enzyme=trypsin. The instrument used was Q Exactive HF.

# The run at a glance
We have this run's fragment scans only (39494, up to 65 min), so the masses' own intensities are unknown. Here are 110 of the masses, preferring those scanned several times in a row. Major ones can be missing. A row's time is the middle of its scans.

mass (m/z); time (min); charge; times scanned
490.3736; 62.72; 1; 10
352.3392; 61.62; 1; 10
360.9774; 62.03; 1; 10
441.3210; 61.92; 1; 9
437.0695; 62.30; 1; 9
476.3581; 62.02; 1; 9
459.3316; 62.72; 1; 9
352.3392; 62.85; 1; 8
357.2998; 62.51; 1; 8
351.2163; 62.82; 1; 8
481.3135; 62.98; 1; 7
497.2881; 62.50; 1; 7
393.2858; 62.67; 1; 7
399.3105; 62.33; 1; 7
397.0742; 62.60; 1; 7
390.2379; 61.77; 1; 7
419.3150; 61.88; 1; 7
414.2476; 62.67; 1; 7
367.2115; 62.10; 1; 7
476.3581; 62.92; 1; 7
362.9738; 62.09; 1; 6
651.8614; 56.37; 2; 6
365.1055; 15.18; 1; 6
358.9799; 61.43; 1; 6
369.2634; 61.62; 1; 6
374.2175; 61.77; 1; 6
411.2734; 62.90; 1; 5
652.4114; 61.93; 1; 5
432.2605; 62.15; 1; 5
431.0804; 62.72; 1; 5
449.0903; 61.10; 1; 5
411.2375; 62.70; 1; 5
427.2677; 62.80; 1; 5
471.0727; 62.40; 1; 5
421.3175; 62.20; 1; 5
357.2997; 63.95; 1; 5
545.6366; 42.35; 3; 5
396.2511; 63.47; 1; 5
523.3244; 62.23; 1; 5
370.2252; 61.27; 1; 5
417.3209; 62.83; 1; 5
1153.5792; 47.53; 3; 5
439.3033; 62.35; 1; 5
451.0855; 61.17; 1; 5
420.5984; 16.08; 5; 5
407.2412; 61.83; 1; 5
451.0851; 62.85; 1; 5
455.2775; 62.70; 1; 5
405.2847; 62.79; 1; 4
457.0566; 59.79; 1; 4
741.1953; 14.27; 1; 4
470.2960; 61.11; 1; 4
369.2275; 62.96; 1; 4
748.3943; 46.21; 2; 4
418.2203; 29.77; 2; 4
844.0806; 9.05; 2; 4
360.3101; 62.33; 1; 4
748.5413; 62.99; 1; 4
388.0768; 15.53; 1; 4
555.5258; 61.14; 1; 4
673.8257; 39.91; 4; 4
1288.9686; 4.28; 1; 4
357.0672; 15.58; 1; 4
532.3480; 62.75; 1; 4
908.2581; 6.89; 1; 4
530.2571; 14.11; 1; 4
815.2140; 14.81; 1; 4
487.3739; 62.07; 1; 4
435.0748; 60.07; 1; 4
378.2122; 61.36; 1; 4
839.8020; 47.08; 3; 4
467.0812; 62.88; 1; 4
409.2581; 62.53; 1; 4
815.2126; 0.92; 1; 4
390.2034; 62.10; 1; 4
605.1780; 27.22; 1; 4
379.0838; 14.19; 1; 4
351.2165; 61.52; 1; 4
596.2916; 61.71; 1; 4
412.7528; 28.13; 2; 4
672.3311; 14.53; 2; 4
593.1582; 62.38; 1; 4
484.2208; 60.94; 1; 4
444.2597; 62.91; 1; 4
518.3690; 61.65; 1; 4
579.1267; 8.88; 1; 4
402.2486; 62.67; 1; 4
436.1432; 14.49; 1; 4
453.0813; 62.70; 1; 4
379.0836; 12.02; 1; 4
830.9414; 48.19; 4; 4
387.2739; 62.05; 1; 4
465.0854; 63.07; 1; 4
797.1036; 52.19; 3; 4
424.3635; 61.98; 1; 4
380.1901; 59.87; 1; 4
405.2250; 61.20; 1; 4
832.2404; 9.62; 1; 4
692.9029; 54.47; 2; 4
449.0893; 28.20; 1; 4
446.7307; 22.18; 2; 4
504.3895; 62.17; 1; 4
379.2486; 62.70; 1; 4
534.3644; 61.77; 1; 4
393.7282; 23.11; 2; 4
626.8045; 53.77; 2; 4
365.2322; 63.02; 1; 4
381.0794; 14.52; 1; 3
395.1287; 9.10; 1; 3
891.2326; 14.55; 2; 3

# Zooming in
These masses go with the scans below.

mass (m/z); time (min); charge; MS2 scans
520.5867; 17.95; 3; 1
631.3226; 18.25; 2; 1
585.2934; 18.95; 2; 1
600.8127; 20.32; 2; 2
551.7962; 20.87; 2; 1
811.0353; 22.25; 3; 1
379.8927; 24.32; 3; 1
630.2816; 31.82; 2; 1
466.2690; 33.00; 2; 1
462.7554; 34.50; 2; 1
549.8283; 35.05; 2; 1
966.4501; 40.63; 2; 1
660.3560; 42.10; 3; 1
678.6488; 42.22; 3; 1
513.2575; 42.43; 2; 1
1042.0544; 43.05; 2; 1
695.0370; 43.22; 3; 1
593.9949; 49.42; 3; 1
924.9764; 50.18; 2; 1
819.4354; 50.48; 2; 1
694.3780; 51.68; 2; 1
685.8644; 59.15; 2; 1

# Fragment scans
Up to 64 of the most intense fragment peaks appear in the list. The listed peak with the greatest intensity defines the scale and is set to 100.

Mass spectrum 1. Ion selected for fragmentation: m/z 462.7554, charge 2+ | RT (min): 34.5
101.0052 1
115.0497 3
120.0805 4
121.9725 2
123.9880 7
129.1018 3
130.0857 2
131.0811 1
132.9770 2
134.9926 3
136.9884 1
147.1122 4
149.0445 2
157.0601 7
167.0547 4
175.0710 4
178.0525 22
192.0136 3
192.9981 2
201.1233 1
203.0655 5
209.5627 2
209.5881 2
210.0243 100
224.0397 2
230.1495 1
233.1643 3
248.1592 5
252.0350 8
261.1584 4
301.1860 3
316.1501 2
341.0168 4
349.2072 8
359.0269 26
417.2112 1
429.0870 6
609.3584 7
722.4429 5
Candidate: SDLFITTK (confident, 99%)
Peak assignments: imm. F (120.0805) | y1-H2O (129.1018) | y1-NH3 (130.0857) | y1 (147.1122) | a2 (175.0710) | b2 (203.0655) | y2-H2O (230.1495) | y2 (248.1592) | b3 (316.1501) | y3 (349.2072) | y5 (609.3584) | y6 (722.4429)

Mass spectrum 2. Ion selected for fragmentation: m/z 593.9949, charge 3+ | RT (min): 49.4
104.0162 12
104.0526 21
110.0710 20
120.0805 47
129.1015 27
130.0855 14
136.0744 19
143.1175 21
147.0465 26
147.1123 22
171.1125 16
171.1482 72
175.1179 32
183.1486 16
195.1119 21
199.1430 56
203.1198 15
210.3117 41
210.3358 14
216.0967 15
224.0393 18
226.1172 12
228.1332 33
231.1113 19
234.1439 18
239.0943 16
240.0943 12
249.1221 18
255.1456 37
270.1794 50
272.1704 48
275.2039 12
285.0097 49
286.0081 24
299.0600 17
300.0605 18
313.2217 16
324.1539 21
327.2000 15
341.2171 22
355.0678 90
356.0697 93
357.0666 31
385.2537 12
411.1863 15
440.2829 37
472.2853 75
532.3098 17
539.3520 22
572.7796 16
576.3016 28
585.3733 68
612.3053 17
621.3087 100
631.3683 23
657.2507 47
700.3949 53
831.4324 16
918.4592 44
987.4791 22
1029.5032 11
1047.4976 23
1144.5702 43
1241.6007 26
Candidate: VVAVGLPPESMDLSIPR (confident, 99%)
Peak assignments: imm. M (104.0526) | internal VA-CO (143.1175) | internal VA (171.1125) | a2 (171.1482) | y1 (175.1179) | internal PP (195.1119) | b2 (199.1430) | y4-NH3^2 (228.1332) | y2-NH3 (255.1456) | b3 (270.1794) | y2 (272.1704) | internal PPE (324.1539) | internal VAVG (327.2000) | internal AVGL (341.2171) | y3 (385.2537) | internal PPES (411.1863) | y4 (472.2853) | b6 (539.3520) | y10^2 (572.7796) | y5 (585.3733) | y11-H2O^2 (612.3053) | y11^2 (621.3087) | internal PPESMD (657.2507) | y6 (700.3949) | y7 (831.4324) | y8 (918.4592) | y9-H2O (1029.5032) | y9 (1047.4976) | y10 (1144.5702) | y11 (1241.6007)

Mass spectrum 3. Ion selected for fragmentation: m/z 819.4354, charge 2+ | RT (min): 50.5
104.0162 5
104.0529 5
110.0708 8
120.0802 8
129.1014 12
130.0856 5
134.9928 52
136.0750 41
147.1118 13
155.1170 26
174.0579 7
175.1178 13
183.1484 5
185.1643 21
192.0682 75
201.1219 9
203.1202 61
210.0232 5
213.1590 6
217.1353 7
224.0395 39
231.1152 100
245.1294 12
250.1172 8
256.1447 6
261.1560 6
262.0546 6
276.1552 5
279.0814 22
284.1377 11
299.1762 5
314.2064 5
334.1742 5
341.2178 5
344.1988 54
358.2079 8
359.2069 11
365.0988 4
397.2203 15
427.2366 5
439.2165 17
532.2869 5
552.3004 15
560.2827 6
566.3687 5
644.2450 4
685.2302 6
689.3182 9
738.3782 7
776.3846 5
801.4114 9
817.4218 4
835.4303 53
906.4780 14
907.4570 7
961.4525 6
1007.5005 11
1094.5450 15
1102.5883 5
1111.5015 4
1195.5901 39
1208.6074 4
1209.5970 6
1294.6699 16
Candidate: VMLVTSTAPWLYEK (confident, 99%)
Peak assignments: imm. M (104.0529) | y1-H2O (129.1014) | y1-NH3 (130.0856) | imm. Y (136.0750) | y1 (147.1118) | internal LV-CO (185.1643) | internal VT (201.1219) | a2 (203.1202) | internal LV (213.1590) | internal ML-CO (217.1353) | b2 (231.1152) | internal ML (245.1294) | internal PW-CO (256.1447) | y2 (276.1552) | internal PW (284.1377) | internal LVT (314.2064) | b3 (344.1988) | internal PWL (397.2203) | y3 (439.2165) | y4 (552.3004) | internal PWLY (560.2827) | y5 (738.3782) | y6-H2O (817.4218) | y6 (835.4303) | y9 (1094.5450) | y10 (1195.5901) | y11 (1294.6699)

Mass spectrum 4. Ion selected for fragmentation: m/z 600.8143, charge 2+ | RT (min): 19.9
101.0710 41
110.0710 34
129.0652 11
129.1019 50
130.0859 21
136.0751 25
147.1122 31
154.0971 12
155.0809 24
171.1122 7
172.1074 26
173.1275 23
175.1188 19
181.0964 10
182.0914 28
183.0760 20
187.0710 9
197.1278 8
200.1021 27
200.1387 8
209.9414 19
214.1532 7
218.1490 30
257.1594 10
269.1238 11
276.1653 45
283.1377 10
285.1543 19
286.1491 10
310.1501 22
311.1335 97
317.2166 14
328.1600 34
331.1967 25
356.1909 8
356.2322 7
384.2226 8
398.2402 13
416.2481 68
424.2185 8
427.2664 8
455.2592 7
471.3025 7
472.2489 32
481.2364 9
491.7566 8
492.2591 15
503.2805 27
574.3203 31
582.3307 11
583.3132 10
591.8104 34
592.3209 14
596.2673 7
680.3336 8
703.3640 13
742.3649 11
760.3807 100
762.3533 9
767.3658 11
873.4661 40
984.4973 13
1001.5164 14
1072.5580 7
Candidate: QAQLGEASPTAK (confident, 99%)
Peak assignments: a1 (101.0710) | y1-H2O (129.1019) | y1-NH3 (130.0859) | y1 (147.1122) | internal LG (171.1122) | a2 (172.1074) | b2-H2O (182.0914) | b2-NH3 (183.0760) | internal GE (187.0710) | b2 (200.1021) | y2-H2O (200.1387) | y2 (218.1490) | b3-H2O (310.1501) | b3-NH3 (311.1335) | b3 (328.1600) | y4-H2O (398.2402) | y4 (416.2481) | b4-NH3 (424.2185) | b5-NH3 (481.2364) | y10-H2O^2 (492.2591) | y5 (503.2805) | y6 (574.3203) | parent-H2O^2 (591.8104) | b7-H2O (680.3336) | y7 (703.3640) | y8-H2O (742.3649) | y8 (760.3807) | b8-H2O (767.3658) | y9 (873.4661) | y10-NH3 (984.4973) | y10 (1001.5164) | y11 (1072.5580)

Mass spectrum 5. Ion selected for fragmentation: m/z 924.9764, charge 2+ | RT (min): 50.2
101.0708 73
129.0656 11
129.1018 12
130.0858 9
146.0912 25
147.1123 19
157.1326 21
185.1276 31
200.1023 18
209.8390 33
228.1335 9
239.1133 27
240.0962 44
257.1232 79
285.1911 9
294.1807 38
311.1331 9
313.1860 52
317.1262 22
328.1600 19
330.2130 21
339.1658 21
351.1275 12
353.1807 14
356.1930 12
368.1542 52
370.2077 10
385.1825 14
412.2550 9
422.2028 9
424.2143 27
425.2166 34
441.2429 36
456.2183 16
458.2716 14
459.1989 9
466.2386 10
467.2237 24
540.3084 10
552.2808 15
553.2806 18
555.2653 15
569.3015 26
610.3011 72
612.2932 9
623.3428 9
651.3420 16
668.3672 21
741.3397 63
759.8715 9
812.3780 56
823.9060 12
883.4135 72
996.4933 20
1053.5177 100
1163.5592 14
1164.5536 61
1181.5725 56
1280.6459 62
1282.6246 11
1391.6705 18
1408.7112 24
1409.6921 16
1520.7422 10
Candidate: LAQQQVQGLAAMGQMFK (confident, 98%)
Peak assignments: imm. Q (101.0708) | y1-H2O (129.1018) | y1-NH3 (130.0858) | y1 (147.1123) | a2 (157.1326) | b2 (185.1276) | internal AQ (200.1023) | internal QV (228.1335) | internal QQ (257.1232) | a3 (285.1911) | y2 (294.1807) | b3 (313.1860) | internal MGQ (317.1262) | internal AQQ (328.1600) | internal QQV (356.1930) | internal QGLA (370.2077) | internal QQQ (385.1825) | b4-NH3 (424.2143) | y3 (425.2166) | b4 (441.2429) | internal AQQQ (456.2183) | b5-NH3 (552.2808) | y4 (553.2806) | b5 (569.3015) | y5 (610.3011) | b6-NH3 (651.3420) | b6 (668.3672) | y6 (741.3397) | y7 (812.3780) | y8 (883.4135) | y9 (996.4933) | y10 (1053.5177) | y11-NH3 (1164.5536) | y11 (1181.5725) | y12 (1280.6459) | y13-NH3 (1391.6705) | y13 (1408.7112)

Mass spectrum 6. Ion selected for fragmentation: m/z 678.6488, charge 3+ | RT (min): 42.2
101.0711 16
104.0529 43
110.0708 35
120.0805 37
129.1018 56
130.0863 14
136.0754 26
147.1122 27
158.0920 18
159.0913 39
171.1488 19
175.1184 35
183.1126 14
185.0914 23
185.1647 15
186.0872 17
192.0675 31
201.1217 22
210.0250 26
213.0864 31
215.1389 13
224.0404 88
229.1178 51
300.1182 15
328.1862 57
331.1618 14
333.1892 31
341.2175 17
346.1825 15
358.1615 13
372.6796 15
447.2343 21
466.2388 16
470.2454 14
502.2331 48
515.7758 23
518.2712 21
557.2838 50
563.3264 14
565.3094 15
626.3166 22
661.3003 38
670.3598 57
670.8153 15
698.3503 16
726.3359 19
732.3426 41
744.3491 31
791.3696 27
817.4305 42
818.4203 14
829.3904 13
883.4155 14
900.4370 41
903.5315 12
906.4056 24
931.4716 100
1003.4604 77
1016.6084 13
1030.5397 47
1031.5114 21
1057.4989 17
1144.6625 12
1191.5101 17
Candidate: KEGEVNSVGMPDSWANWK (confident, 99%)
Peak assignments: imm. M (104.0529) | y1-H2O (129.1018) | y1-NH3 (130.0863) | y1 (147.1122) | imm. W (159.0913) | internal PDS (300.1182) | y2 (333.1892) | b7^2 (372.6796) | y3 (447.2343) | y8^2 (502.2331) | y4 (518.2712) | b7-H2O (726.3359) | b7 (744.3491) | y6 (791.3696) | b9-NH3 (883.4155) | b9 (900.4370) | y7 (906.4056) | y8 (1003.4604) | y10 (1191.5101)
Apparently also in the isolation window: LDVVNFISHGTR [z=2] - y1 (175.1184) | b2 (229.1178) | b3 (328.1862) | y4 (470.2454) | y6 (670.3598) | y7 (817.4305) | y8 (931.4716) | y9 (1030.5397)

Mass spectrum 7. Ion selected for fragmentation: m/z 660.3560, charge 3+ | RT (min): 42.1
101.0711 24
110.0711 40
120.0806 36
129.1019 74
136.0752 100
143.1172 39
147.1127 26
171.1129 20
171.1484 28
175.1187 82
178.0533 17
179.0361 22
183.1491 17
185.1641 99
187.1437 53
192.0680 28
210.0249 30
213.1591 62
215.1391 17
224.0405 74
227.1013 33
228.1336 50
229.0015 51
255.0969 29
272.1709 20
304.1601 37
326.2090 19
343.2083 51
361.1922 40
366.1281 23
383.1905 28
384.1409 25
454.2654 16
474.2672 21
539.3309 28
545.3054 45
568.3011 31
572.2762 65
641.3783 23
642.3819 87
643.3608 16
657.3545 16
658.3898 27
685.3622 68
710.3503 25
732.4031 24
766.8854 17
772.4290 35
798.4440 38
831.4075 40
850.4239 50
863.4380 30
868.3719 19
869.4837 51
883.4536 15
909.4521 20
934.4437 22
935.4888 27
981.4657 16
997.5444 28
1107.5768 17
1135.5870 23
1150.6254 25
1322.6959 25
Candidate: VLDSKNPEVQALLNDAPR (confident, 99%)
Peak assignments: imm. Q (101.0711) | y1 (175.1187) | a2 (185.1641) | b2 (213.1591) | y2 (272.1709) | y3 (343.2083) | y5 (572.2762) | b6 (657.3545) | y6 (685.3622) | y7 (798.4440) | y8 (869.4837) | b8 (883.4536) | y9 (997.5444) | y12 (1322.6959)

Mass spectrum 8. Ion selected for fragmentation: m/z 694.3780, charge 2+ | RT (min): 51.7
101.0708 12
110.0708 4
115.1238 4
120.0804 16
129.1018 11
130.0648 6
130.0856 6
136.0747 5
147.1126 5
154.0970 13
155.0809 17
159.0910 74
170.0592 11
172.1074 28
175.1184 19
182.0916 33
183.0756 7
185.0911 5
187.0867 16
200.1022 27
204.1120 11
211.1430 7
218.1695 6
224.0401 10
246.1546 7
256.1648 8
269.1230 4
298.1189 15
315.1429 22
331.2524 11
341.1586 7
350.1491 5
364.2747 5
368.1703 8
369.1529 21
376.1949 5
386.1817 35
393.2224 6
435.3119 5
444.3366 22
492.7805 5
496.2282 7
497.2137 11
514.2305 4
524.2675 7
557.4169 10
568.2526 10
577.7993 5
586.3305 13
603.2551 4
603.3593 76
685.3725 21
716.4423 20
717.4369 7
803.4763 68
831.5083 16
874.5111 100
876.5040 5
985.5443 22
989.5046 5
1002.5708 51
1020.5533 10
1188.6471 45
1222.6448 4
Candidate: QAWQASLPLFAR (confident, 99%)
Peak assignments: a1 (101.0708) | imm. F (120.0804) | imm. W (159.0910) | a2 (172.1074) | y1 (175.1184) | b2-H2O (182.0916) | b2-NH3 (183.0756) | b2 (200.1022) | internal LP (211.1430) | y2 (246.1546) | internal WQ (315.1429) | b3-H2O (368.1703) | b3-NH3 (369.1529) | y3-NH3 (376.1949) | b3 (386.1817) | y3 (393.2224) | y9-H2O^2 (492.7805) | b4-H2O (496.2282) | b4-NH3 (497.2137) | b5-NH3 (568.2526) | y5-NH3 (586.3305) | y5 (603.3593) | parent-H2O^2 (685.3725) | y6 (716.4423) | y7 (803.4763) | y8 (874.5111) | y9-NH3 (985.5443) | y9 (1002.5708) | y10 (1188.6471)

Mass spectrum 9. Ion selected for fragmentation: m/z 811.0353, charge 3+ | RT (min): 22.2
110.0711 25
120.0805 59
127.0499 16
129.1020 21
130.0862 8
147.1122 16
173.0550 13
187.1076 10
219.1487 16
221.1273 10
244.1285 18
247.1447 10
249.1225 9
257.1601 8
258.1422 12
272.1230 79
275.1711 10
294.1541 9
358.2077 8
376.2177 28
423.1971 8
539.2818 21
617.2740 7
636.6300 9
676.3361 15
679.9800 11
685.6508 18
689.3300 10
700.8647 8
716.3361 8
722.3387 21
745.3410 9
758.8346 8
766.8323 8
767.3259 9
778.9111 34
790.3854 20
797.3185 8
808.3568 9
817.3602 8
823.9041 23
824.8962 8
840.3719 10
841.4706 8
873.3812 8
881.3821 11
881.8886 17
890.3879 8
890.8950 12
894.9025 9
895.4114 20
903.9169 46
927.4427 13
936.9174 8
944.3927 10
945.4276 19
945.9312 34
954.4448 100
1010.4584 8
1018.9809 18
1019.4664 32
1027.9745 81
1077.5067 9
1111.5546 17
Candidate: not identified

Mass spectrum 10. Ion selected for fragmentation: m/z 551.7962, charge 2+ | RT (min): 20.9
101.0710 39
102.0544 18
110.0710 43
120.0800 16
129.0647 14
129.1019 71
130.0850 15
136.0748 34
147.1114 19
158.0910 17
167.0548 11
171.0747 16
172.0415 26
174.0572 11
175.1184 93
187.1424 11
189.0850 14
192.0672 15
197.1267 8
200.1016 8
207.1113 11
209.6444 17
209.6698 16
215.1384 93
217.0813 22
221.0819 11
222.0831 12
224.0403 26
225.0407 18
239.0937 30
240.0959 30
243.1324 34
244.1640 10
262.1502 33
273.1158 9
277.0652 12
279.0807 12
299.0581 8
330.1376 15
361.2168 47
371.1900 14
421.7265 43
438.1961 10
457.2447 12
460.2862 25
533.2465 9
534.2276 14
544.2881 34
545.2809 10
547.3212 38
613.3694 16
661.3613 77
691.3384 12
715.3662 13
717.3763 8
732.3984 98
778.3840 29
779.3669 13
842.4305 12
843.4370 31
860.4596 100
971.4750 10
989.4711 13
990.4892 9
Candidate: LEQANSVVSR (confident, 99%)
Peak assignments: imm. Q (101.0710) | imm. E (102.0544) | y1-NH3 (158.0910) | y1 (175.1184) | internal QA (200.1016) | a2 (215.1384) | b2 (243.1324) | y2 (262.1502) | y3 (361.2168) | b3 (371.1900) | y8-H2O^2 (421.7265) | y4 (460.2862) | y5 (547.3212) | y6 (661.3613) | y7-NH3 (715.3662) | y7 (732.3984) | y8-NH3 (843.4370) | y8 (860.4596) | y9-H2O (971.4750)

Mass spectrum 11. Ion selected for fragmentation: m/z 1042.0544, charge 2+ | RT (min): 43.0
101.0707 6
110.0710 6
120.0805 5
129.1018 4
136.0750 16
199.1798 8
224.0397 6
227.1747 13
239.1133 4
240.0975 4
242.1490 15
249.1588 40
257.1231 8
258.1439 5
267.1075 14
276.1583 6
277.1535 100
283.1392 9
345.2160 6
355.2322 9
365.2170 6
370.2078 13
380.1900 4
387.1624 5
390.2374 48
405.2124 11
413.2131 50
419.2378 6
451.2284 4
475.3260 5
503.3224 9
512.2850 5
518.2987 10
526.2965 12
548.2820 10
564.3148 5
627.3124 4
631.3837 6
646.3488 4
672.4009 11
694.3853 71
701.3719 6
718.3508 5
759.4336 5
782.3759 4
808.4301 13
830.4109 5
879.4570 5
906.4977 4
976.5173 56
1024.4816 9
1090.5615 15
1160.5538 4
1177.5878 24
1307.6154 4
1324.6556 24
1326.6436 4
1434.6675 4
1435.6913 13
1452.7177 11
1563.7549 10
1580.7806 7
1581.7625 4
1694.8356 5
Candidate: YLILQQFSNPANPAIHEK (confident, 99%)
Peak assignments: imm. Q (101.0707) | imm. H (110.0710) | imm. F (120.0805) | y1-H2O (129.1018) | imm. Y (136.0750) | internal LI-CO (199.1798) | internal LI (227.1747) | internal HE-CO (239.1133) | internal LQ (242.1490) | a2 (249.1588) | internal QQ (257.1231) | y2-H2O (258.1439) | internal HE (267.1075) | y2 (276.1583) | b2 (277.1535) | internal NPA (283.1392) | internal ILQ (355.2322) | internal LQQ (370.2078) | internal IHE (380.1900) | b3 (390.2374) | y3 (413.2131) | internal PAIH (419.2378) | internal AIHE (451.2284) | a4 (475.3260) | b4 (503.3224) | y4 (526.2965) | internal PAIHE (548.2820) | internal PANPAI (564.3148) | b5 (631.3837) | y6 (694.3853) | y13-NH3^2 (718.3508) | b6 (759.4336) | y14-NH3^2 (782.3759) | y7 (808.4301) | y8 (879.4570) | b7 (906.4977) | y9 (976.5173) | y10 (1090.5615) | y11-NH3 (1160.5538) | y11 (1177.5878) | y12-NH3 (1307.6154) | y12 (1324.6556) | y13-NH3 (1435.6913) | y13 (1452.7177) | y14-NH3 (1563.7549) | y14 (1580.7806)

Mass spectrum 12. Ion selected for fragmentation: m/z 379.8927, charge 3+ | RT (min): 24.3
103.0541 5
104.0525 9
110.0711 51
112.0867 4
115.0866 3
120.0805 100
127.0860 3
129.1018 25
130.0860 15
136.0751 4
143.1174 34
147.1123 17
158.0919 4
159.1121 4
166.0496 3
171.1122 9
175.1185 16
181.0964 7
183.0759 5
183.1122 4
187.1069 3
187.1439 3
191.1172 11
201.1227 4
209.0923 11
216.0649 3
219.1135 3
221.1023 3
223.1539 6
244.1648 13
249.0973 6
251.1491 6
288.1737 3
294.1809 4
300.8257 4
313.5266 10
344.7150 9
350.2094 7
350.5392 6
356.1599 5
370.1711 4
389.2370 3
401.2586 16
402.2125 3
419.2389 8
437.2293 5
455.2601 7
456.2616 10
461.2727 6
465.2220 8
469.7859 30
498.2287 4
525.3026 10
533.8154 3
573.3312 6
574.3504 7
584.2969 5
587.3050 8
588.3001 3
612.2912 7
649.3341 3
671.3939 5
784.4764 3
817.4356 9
Candidate: AQHLLRPFR (confident, 99%)
Peak assignments: imm. H (110.0711) | imm. R-NH3 (112.0867) | imm. F (120.0805) | y1-NH3 (158.0919) | y1 (175.1185) | b2-NH3 (183.0759) | internal HL-CO (223.1539) | internal HL (251.1491) | y4^2 (288.1737) | y7^3 (313.5266) | y5^2 (344.7150) | y6^2 (401.2586) | y3-NH3 (402.2125) | y3 (419.2389) | y7-NH3^2 (461.2727) | y7^2 (469.7859) | y8-NH3^2 (525.3026) | y8^2 (533.8154) | y5-NH3 (671.3939) | y6-NH3 (784.4764)

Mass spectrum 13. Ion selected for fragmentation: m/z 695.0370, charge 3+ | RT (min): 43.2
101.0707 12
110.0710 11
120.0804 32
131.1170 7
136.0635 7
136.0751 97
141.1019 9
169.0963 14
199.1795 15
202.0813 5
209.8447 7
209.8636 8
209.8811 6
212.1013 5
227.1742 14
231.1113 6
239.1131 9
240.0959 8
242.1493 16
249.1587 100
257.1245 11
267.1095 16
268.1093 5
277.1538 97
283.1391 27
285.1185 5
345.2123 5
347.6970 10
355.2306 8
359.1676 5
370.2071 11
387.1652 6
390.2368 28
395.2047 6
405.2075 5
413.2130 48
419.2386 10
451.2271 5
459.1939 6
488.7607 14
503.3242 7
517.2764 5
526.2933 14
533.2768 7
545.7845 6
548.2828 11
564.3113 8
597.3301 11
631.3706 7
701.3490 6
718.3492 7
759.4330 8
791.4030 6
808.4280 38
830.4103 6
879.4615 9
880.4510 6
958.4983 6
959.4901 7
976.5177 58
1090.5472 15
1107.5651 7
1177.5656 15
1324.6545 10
The same neutral mass as scan 11, in a different charge state and at about the same time. Shared peaks include that scan's y3, y4, y7, y8, y9, y10, y11 and y12.
Candidate: YLILQQFSNPANPAIHEK (confident, 99%)
Peak assignments: imm. Q (101.0707) | imm. H (110.0710) | imm. F (120.0804) | imm. Y (136.0751) | internal PA-CO (141.1019) | internal PA (169.0963) | internal LI-CO (199.1795) | internal SN (202.0813) | internal NP (212.1013) | internal LI (227.1742) | internal HE-CO (239.1131) | internal LQ (242.1493) | a2 (249.1587) | internal QQ (257.1245) | internal HE (267.1095) | b2 (277.1538) | internal NPA (283.1391) | y6^2 (347.6970) | internal ILQ (355.2306) | internal LQQ (370.2071) | b3 (390.2368) | y3-H2O (395.2047) | y3 (413.2130) | internal PAIH (419.2386) | internal AIHE (451.2271) | y9^2 (488.7607) | b4 (503.3242) | internal LQQF (517.2764) | y4 (526.2933) | y10^2 (545.7845) | internal PAIHE (548.2828) | internal PANPAI (564.3113) | y5 (597.3301) | b5 (631.3706) | y13-NH3^2 (718.3492) | b6 (759.4330) | y7-NH3 (791.4030) | y7 (808.4280) | y8 (879.4615) | y9-H2O (958.4983) | y9-NH3 (959.4901) | y9 (976.5177) | y10 (1090.5472) | b9 (1107.5651) | y11 (1177.5656) | y12 (1324.6545)

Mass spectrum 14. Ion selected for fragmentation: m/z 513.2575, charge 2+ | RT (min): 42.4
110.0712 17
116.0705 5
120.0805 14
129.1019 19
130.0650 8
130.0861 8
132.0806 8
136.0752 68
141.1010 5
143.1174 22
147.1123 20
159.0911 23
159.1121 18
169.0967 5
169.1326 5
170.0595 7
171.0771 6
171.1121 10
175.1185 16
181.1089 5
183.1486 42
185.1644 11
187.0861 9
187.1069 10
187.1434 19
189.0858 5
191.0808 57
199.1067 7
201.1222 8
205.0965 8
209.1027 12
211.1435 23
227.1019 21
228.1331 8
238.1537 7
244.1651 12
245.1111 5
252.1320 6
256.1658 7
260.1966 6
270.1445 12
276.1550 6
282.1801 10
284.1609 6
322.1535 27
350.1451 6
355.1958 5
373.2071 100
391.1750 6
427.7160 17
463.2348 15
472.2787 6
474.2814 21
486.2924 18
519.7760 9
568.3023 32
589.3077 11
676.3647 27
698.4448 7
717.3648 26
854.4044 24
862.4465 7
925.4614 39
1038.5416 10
Candidate: YWGFVPEK (confident, 99%)
Peak assignments: imm. F (120.0805) | y1-H2O (129.1019) | y1-NH3 (130.0861) | imm. Y (136.0752) | y1 (147.1123) | imm. W (159.0911) | y2 (276.1550) | a2 (322.1535) | b2 (350.1451) | y3-H2O (355.1958) | y3 (373.2071) | internal WGF (391.1750) | y4 (472.2787) | y6 (676.3647) | y7 (862.4465)

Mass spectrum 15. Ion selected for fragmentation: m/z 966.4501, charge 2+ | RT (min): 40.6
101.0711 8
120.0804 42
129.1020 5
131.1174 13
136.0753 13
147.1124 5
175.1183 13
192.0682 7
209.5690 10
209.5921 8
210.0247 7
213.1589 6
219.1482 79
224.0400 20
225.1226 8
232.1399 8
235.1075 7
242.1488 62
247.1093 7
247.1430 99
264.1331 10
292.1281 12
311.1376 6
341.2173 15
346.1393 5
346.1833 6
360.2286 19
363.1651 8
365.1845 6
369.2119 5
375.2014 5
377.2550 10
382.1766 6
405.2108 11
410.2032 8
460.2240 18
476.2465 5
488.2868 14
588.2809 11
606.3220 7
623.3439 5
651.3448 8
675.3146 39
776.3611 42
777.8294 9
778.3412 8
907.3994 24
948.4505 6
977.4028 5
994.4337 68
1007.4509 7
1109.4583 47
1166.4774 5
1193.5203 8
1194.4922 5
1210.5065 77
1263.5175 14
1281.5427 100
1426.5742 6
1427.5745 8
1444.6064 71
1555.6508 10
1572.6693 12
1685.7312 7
Candidate: FVLQYATDSMTSQNNGR (confident, 99%)
Peak assignments: imm. Q (101.0711) | imm. F (120.0804) | imm. Y (136.0753) | y1 (175.1183) | internal VL (213.1589) | a2 (219.1482) | y2 (232.1399) | internal YA (235.1075) | internal LQ (242.1488) | b2 (247.1430) | internal QY-CO (264.1331) | internal QY (292.1281) | internal VLQ (341.2173) | y3 (346.1833) | b3 (360.2286) | internal QYA (363.1651) | internal LQY (405.2108) | y4 (460.2240) | internal LQYA (476.2465) | b4 (488.2868) | y5 (588.2809) | b5 (651.3448) | y6 (675.3146) | y7 (776.3611) | y14-H2O^2 (777.8294) | y8 (907.3994) | y9-NH3 (977.4028) | y9 (994.4337) | y10 (1109.4583) | y11 (1210.5065) | y12 (1281.5427) | y13-NH3 (1427.5745) | y13 (1444.6064) | y14-NH3 (1555.6508) | y14 (1572.6693)

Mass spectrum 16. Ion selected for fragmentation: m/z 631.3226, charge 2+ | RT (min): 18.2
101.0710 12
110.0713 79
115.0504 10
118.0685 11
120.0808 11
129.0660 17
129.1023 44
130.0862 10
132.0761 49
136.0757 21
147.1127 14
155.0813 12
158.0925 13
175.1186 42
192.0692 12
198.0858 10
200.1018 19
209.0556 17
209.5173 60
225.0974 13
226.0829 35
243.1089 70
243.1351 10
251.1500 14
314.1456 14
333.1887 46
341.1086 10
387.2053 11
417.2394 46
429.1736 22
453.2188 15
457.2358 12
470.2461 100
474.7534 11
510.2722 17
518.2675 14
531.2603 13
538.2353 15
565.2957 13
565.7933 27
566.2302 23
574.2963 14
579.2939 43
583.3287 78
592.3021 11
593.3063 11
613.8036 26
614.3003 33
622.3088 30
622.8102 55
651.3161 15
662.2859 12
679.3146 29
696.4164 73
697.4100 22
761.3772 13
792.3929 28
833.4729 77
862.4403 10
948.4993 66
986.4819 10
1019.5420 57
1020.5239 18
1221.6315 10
Candidate: NQADHLIHGTR (confident, 99%)
Peak assignments: imm. Q (101.0710) | imm. H (110.0713) | y1-NH3 (158.0925) | y1 (175.1186) | internal QA (200.1018) | b2-H2O (225.0974) | b2-NH3 (226.0829) | b2 (243.1089) | internal HL (251.1500) | b3 (314.1456) | y3 (333.1887) | y7^2 (417.2394) | b4 (429.1736) | y4-NH3 (453.2188) | y4 (470.2461) | y8^2 (474.7534) | y9^2 (510.2722) | a5 (538.2353) | y10-H2O^2 (565.2957) | y10-NH3^2 (565.7933) | b5 (566.2302) | y10^2 (574.2963) | y5 (583.3287) | parent-NH3^2 (622.8102) | a6 (651.3161) | b6-NH3 (662.2859) | b6 (679.3146) | y6 (696.4164) | b7 (792.3929) | y7 (833.4729) | y8 (948.4993) | b9 (986.4819) | y9 (1019.5420)

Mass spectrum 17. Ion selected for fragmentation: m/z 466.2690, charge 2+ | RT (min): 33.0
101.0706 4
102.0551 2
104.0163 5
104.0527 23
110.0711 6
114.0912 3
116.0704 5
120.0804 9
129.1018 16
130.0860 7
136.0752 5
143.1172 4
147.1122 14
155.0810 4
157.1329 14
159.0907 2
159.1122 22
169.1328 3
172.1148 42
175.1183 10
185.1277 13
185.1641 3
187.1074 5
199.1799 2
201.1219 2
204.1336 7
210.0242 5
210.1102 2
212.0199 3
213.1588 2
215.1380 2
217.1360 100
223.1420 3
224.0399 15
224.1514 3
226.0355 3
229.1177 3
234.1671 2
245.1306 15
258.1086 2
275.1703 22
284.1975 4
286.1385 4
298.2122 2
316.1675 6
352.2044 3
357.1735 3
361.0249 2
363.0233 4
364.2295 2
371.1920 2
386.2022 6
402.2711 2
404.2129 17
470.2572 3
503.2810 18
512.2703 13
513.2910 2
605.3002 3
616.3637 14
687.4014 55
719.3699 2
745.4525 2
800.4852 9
Candidate: MIALVEGAK (confident, 99%)
Peak assignments: imm. E (102.0551) | imm. M (104.0527) | y1-H2O (129.1018) | y1-NH3 (130.0860) | y1 (147.1122) | internal IA-CO (157.1329) | internal IA (185.1277) | internal LV-CO (185.1641) | y2-NH3 (201.1219) | internal LV (213.1588) | a2 (217.1360) | internal VE (229.1177) | b2 (245.1306) | internal EGA (258.1086) | y3 (275.1703) | internal ALV (284.1975) | internal VEG (286.1385) | internal IAL (298.2122) | b3 (316.1675) | internal VEGA (357.1735) | y4-H2O (386.2022) | y4 (404.2129) | y5 (503.2810) | y6 (616.3637) | y7 (687.4014) | y8 (800.4852)

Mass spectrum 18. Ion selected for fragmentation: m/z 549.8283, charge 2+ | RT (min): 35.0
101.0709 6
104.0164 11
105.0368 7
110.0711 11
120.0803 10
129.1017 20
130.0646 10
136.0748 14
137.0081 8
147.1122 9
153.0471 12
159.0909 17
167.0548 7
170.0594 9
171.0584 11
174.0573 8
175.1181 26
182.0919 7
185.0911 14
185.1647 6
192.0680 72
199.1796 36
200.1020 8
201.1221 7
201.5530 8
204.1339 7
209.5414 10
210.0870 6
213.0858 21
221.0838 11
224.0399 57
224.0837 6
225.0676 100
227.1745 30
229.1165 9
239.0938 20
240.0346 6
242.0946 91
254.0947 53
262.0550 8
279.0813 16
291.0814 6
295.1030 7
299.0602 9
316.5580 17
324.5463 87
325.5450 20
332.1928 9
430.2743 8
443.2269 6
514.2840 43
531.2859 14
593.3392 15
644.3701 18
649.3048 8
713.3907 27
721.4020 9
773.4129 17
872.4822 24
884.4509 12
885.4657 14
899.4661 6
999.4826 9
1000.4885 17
Candidate: LLVELAQQGK (fairly confident, 90%)
Peak assignments: imm. Q (101.0709) | y1-H2O (129.1017) | y1 (147.1122) | a2 (199.1796) | y2 (204.1339) | b2 (227.1745) | y3 (332.1928) | y4-NH3 (443.2269) | y5 (531.2859) | y6 (644.3701) | y7 (773.4129) | y8 (872.4822)

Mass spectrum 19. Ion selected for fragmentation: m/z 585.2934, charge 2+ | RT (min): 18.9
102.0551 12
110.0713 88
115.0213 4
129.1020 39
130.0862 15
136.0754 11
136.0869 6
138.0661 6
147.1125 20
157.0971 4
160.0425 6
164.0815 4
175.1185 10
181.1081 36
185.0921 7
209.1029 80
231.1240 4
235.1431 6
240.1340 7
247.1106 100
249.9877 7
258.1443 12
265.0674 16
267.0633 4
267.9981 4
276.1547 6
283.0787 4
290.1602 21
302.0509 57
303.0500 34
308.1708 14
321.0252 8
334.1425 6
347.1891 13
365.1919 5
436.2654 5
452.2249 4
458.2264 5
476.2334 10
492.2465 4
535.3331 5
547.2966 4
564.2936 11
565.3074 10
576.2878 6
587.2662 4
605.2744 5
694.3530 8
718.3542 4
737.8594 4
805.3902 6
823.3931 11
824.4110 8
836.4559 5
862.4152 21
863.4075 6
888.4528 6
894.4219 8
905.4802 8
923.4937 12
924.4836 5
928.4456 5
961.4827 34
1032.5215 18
Candidate: HAVGSLEEAEK (confident, 99%)
Peak assignments: imm. E (102.0551) | imm. H (110.0713) | y1-H2O (129.1020) | y1-NH3 (130.0862) | y1 (147.1125) | internal VG (157.0971) | a2 (181.1081) | b2 (209.1029) | y2-H2O (258.1443) | y2 (276.1547) | b3-H2O (290.1602) | b3 (308.1708) | y3 (347.1891) | b4 (365.1919) | b5 (452.2249) | y4-H2O (458.2264) | y4 (476.2334) | b6-H2O (547.2966) | b6 (565.3074) | parent-H2O^2 (576.2878) | y5-H2O (587.2662) | y5 (605.2744) | b7 (694.3530) | y6 (718.3542) | y7 (805.3902) | b8 (823.3931) | y8 (862.4152) | b9 (894.4219) | y9 (961.4827) | y10 (1032.5215)

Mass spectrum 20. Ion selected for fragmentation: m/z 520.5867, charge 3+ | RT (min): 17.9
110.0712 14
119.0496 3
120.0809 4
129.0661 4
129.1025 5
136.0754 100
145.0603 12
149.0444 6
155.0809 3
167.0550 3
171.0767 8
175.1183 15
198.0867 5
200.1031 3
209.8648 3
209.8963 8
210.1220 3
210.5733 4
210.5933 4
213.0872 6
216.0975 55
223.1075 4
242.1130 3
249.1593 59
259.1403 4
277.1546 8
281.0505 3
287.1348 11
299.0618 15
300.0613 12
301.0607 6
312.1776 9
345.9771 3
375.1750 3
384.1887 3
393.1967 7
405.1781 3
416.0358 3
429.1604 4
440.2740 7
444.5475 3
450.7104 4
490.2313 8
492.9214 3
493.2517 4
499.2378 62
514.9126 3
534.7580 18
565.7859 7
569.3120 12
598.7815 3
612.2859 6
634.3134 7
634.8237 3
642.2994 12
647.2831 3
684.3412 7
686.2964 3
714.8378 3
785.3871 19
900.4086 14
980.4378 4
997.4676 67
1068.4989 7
Candidate: LYSGAAPDTDEKHR (confident, 99%)
Peak assignments: imm. H (110.0712) | internal GA (129.0661) | imm. Y (136.0754) | internal SG (145.0603) | y1 (175.1183) | internal SGA-H2O (198.0867) | internal GAA (200.1031) | internal PD (213.0872) | internal SGA (216.0975) | a2 (249.1593) | b2-H2O (259.1403) | b2 (277.1546) | internal SGAA (287.1348) | y2 (312.1776) | y6-H2O^2 (384.1887) | y6^2 (393.1967) | internal PDTD (429.1604) | y3 (440.2740) | y7^2 (450.7104) | y8-H2O^2 (490.2313) | y8^2 (499.2378) | parent-NH3^3 (514.9126) | y9^2 (534.7580) | y4 (569.3120) | y11^2 (598.7815) | y12^2 (642.2994) | y5 (684.3412) | internal PDTDEK (686.2964) | y6 (785.3871) | y7 (900.4086) | y8-NH3 (980.4378) | y8 (997.4676) | y9 (1068.4989)

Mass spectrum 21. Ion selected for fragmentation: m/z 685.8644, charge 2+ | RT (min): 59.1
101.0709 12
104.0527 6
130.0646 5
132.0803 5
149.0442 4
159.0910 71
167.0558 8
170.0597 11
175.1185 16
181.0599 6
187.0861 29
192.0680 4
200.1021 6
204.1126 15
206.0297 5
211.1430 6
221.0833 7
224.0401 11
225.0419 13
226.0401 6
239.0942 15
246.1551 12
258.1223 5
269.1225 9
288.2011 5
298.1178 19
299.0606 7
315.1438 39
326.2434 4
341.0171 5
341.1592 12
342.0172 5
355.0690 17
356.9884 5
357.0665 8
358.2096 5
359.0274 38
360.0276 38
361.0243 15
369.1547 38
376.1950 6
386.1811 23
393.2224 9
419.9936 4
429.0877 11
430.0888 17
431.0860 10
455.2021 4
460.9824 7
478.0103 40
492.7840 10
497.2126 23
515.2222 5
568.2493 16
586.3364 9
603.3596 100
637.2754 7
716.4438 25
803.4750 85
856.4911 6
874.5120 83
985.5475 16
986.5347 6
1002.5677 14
Against scan 8, the neutral mass is about 17.03 Da lighter. Shared peaks include that scan's y1, y2, y3, y5, y6, y7, y8 and y9. Moved by the same mass: scan 8's b3 to 369.1547.
Candidate: [Gln->pyro-Glu]-QAWQASLPLFAR (confident, 98%)
Peak assignments: imm. Q (101.0709) | imm. W (159.0910) | y1 (175.1185) | internal QA (200.1021) | internal LP (211.1430) | y2 (246.1551) | internal AW (258.1223) | internal WQ (315.1438) | a3 (341.1592) | internal PLF (358.2096) | b3 (369.1547) | y3-NH3 (376.1950) | internal AWQ (386.1811) | y3 (393.2224) | y9-H2O^2 (492.7840) | b4 (497.2126) | b5 (568.2493) | y5-NH3 (586.3364) | y5 (603.3596) | b6-H2O (637.2754) | y6 (716.4438) | y7 (803.4750) | y8 (874.5120) | y9-NH3 (985.5475) | y9 (1002.5677)

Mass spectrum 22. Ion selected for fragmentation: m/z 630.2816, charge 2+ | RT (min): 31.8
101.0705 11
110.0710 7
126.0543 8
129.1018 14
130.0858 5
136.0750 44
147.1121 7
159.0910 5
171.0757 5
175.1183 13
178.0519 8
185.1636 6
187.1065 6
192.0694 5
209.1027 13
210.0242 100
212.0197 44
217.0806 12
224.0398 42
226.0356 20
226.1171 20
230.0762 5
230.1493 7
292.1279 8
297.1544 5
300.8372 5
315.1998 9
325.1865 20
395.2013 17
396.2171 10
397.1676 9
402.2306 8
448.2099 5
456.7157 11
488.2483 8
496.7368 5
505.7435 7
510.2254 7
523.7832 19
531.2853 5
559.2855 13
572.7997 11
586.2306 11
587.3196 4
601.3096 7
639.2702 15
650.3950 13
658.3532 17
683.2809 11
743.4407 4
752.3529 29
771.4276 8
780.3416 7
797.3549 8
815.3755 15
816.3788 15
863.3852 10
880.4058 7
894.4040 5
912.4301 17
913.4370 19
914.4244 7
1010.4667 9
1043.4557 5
Candidate: TDYQLEDYGR (confident, 99%)
Peak assignments: imm. Q (101.0705) | imm. Y (136.0750) | y1 (175.1183) | b2 (217.0806) | y3 (395.2013) | y4 (510.2254) | y5 (639.2702) | y6 (752.3529) | y7-NH3 (863.3852) | y7 (880.4058)

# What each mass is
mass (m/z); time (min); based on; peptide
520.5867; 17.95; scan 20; LYSGAAPDTDEKHR
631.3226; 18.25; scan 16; NQADHLIHGTR
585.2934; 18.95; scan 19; HAVGSLEEAEK
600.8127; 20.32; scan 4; QAQLGEASPTAK
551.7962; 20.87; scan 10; LEQANSVVSR
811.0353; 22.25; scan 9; unknown
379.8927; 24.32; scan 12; AQHLLRPFR
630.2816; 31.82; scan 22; TDYQLEDYGR
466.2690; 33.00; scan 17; MIALVEGAK
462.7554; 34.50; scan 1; SDLFITTK
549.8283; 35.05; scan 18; LLVELAQQGK
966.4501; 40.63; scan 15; FVLQYATDSMTSQNNGR
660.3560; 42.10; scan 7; VLDSKNPEVQALLNDAPR
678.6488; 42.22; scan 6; KEGEVNSVGMPDSWANWK
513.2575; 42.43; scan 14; YWGFVPEK
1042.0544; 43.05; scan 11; YLILQQFSNPANPAIHEK
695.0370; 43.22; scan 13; YLILQQFSNPANPAIHEK
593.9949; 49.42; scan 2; VVAVGLPPESMDLSIPR
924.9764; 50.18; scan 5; LAQQQVQGLAAMGQMFK
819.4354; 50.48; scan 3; VMLVTSTAPWLYEK
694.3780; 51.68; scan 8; QAWQASLPLFAR
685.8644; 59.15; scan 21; [Gln->pyro-Glu]-QAWQASLPLFAR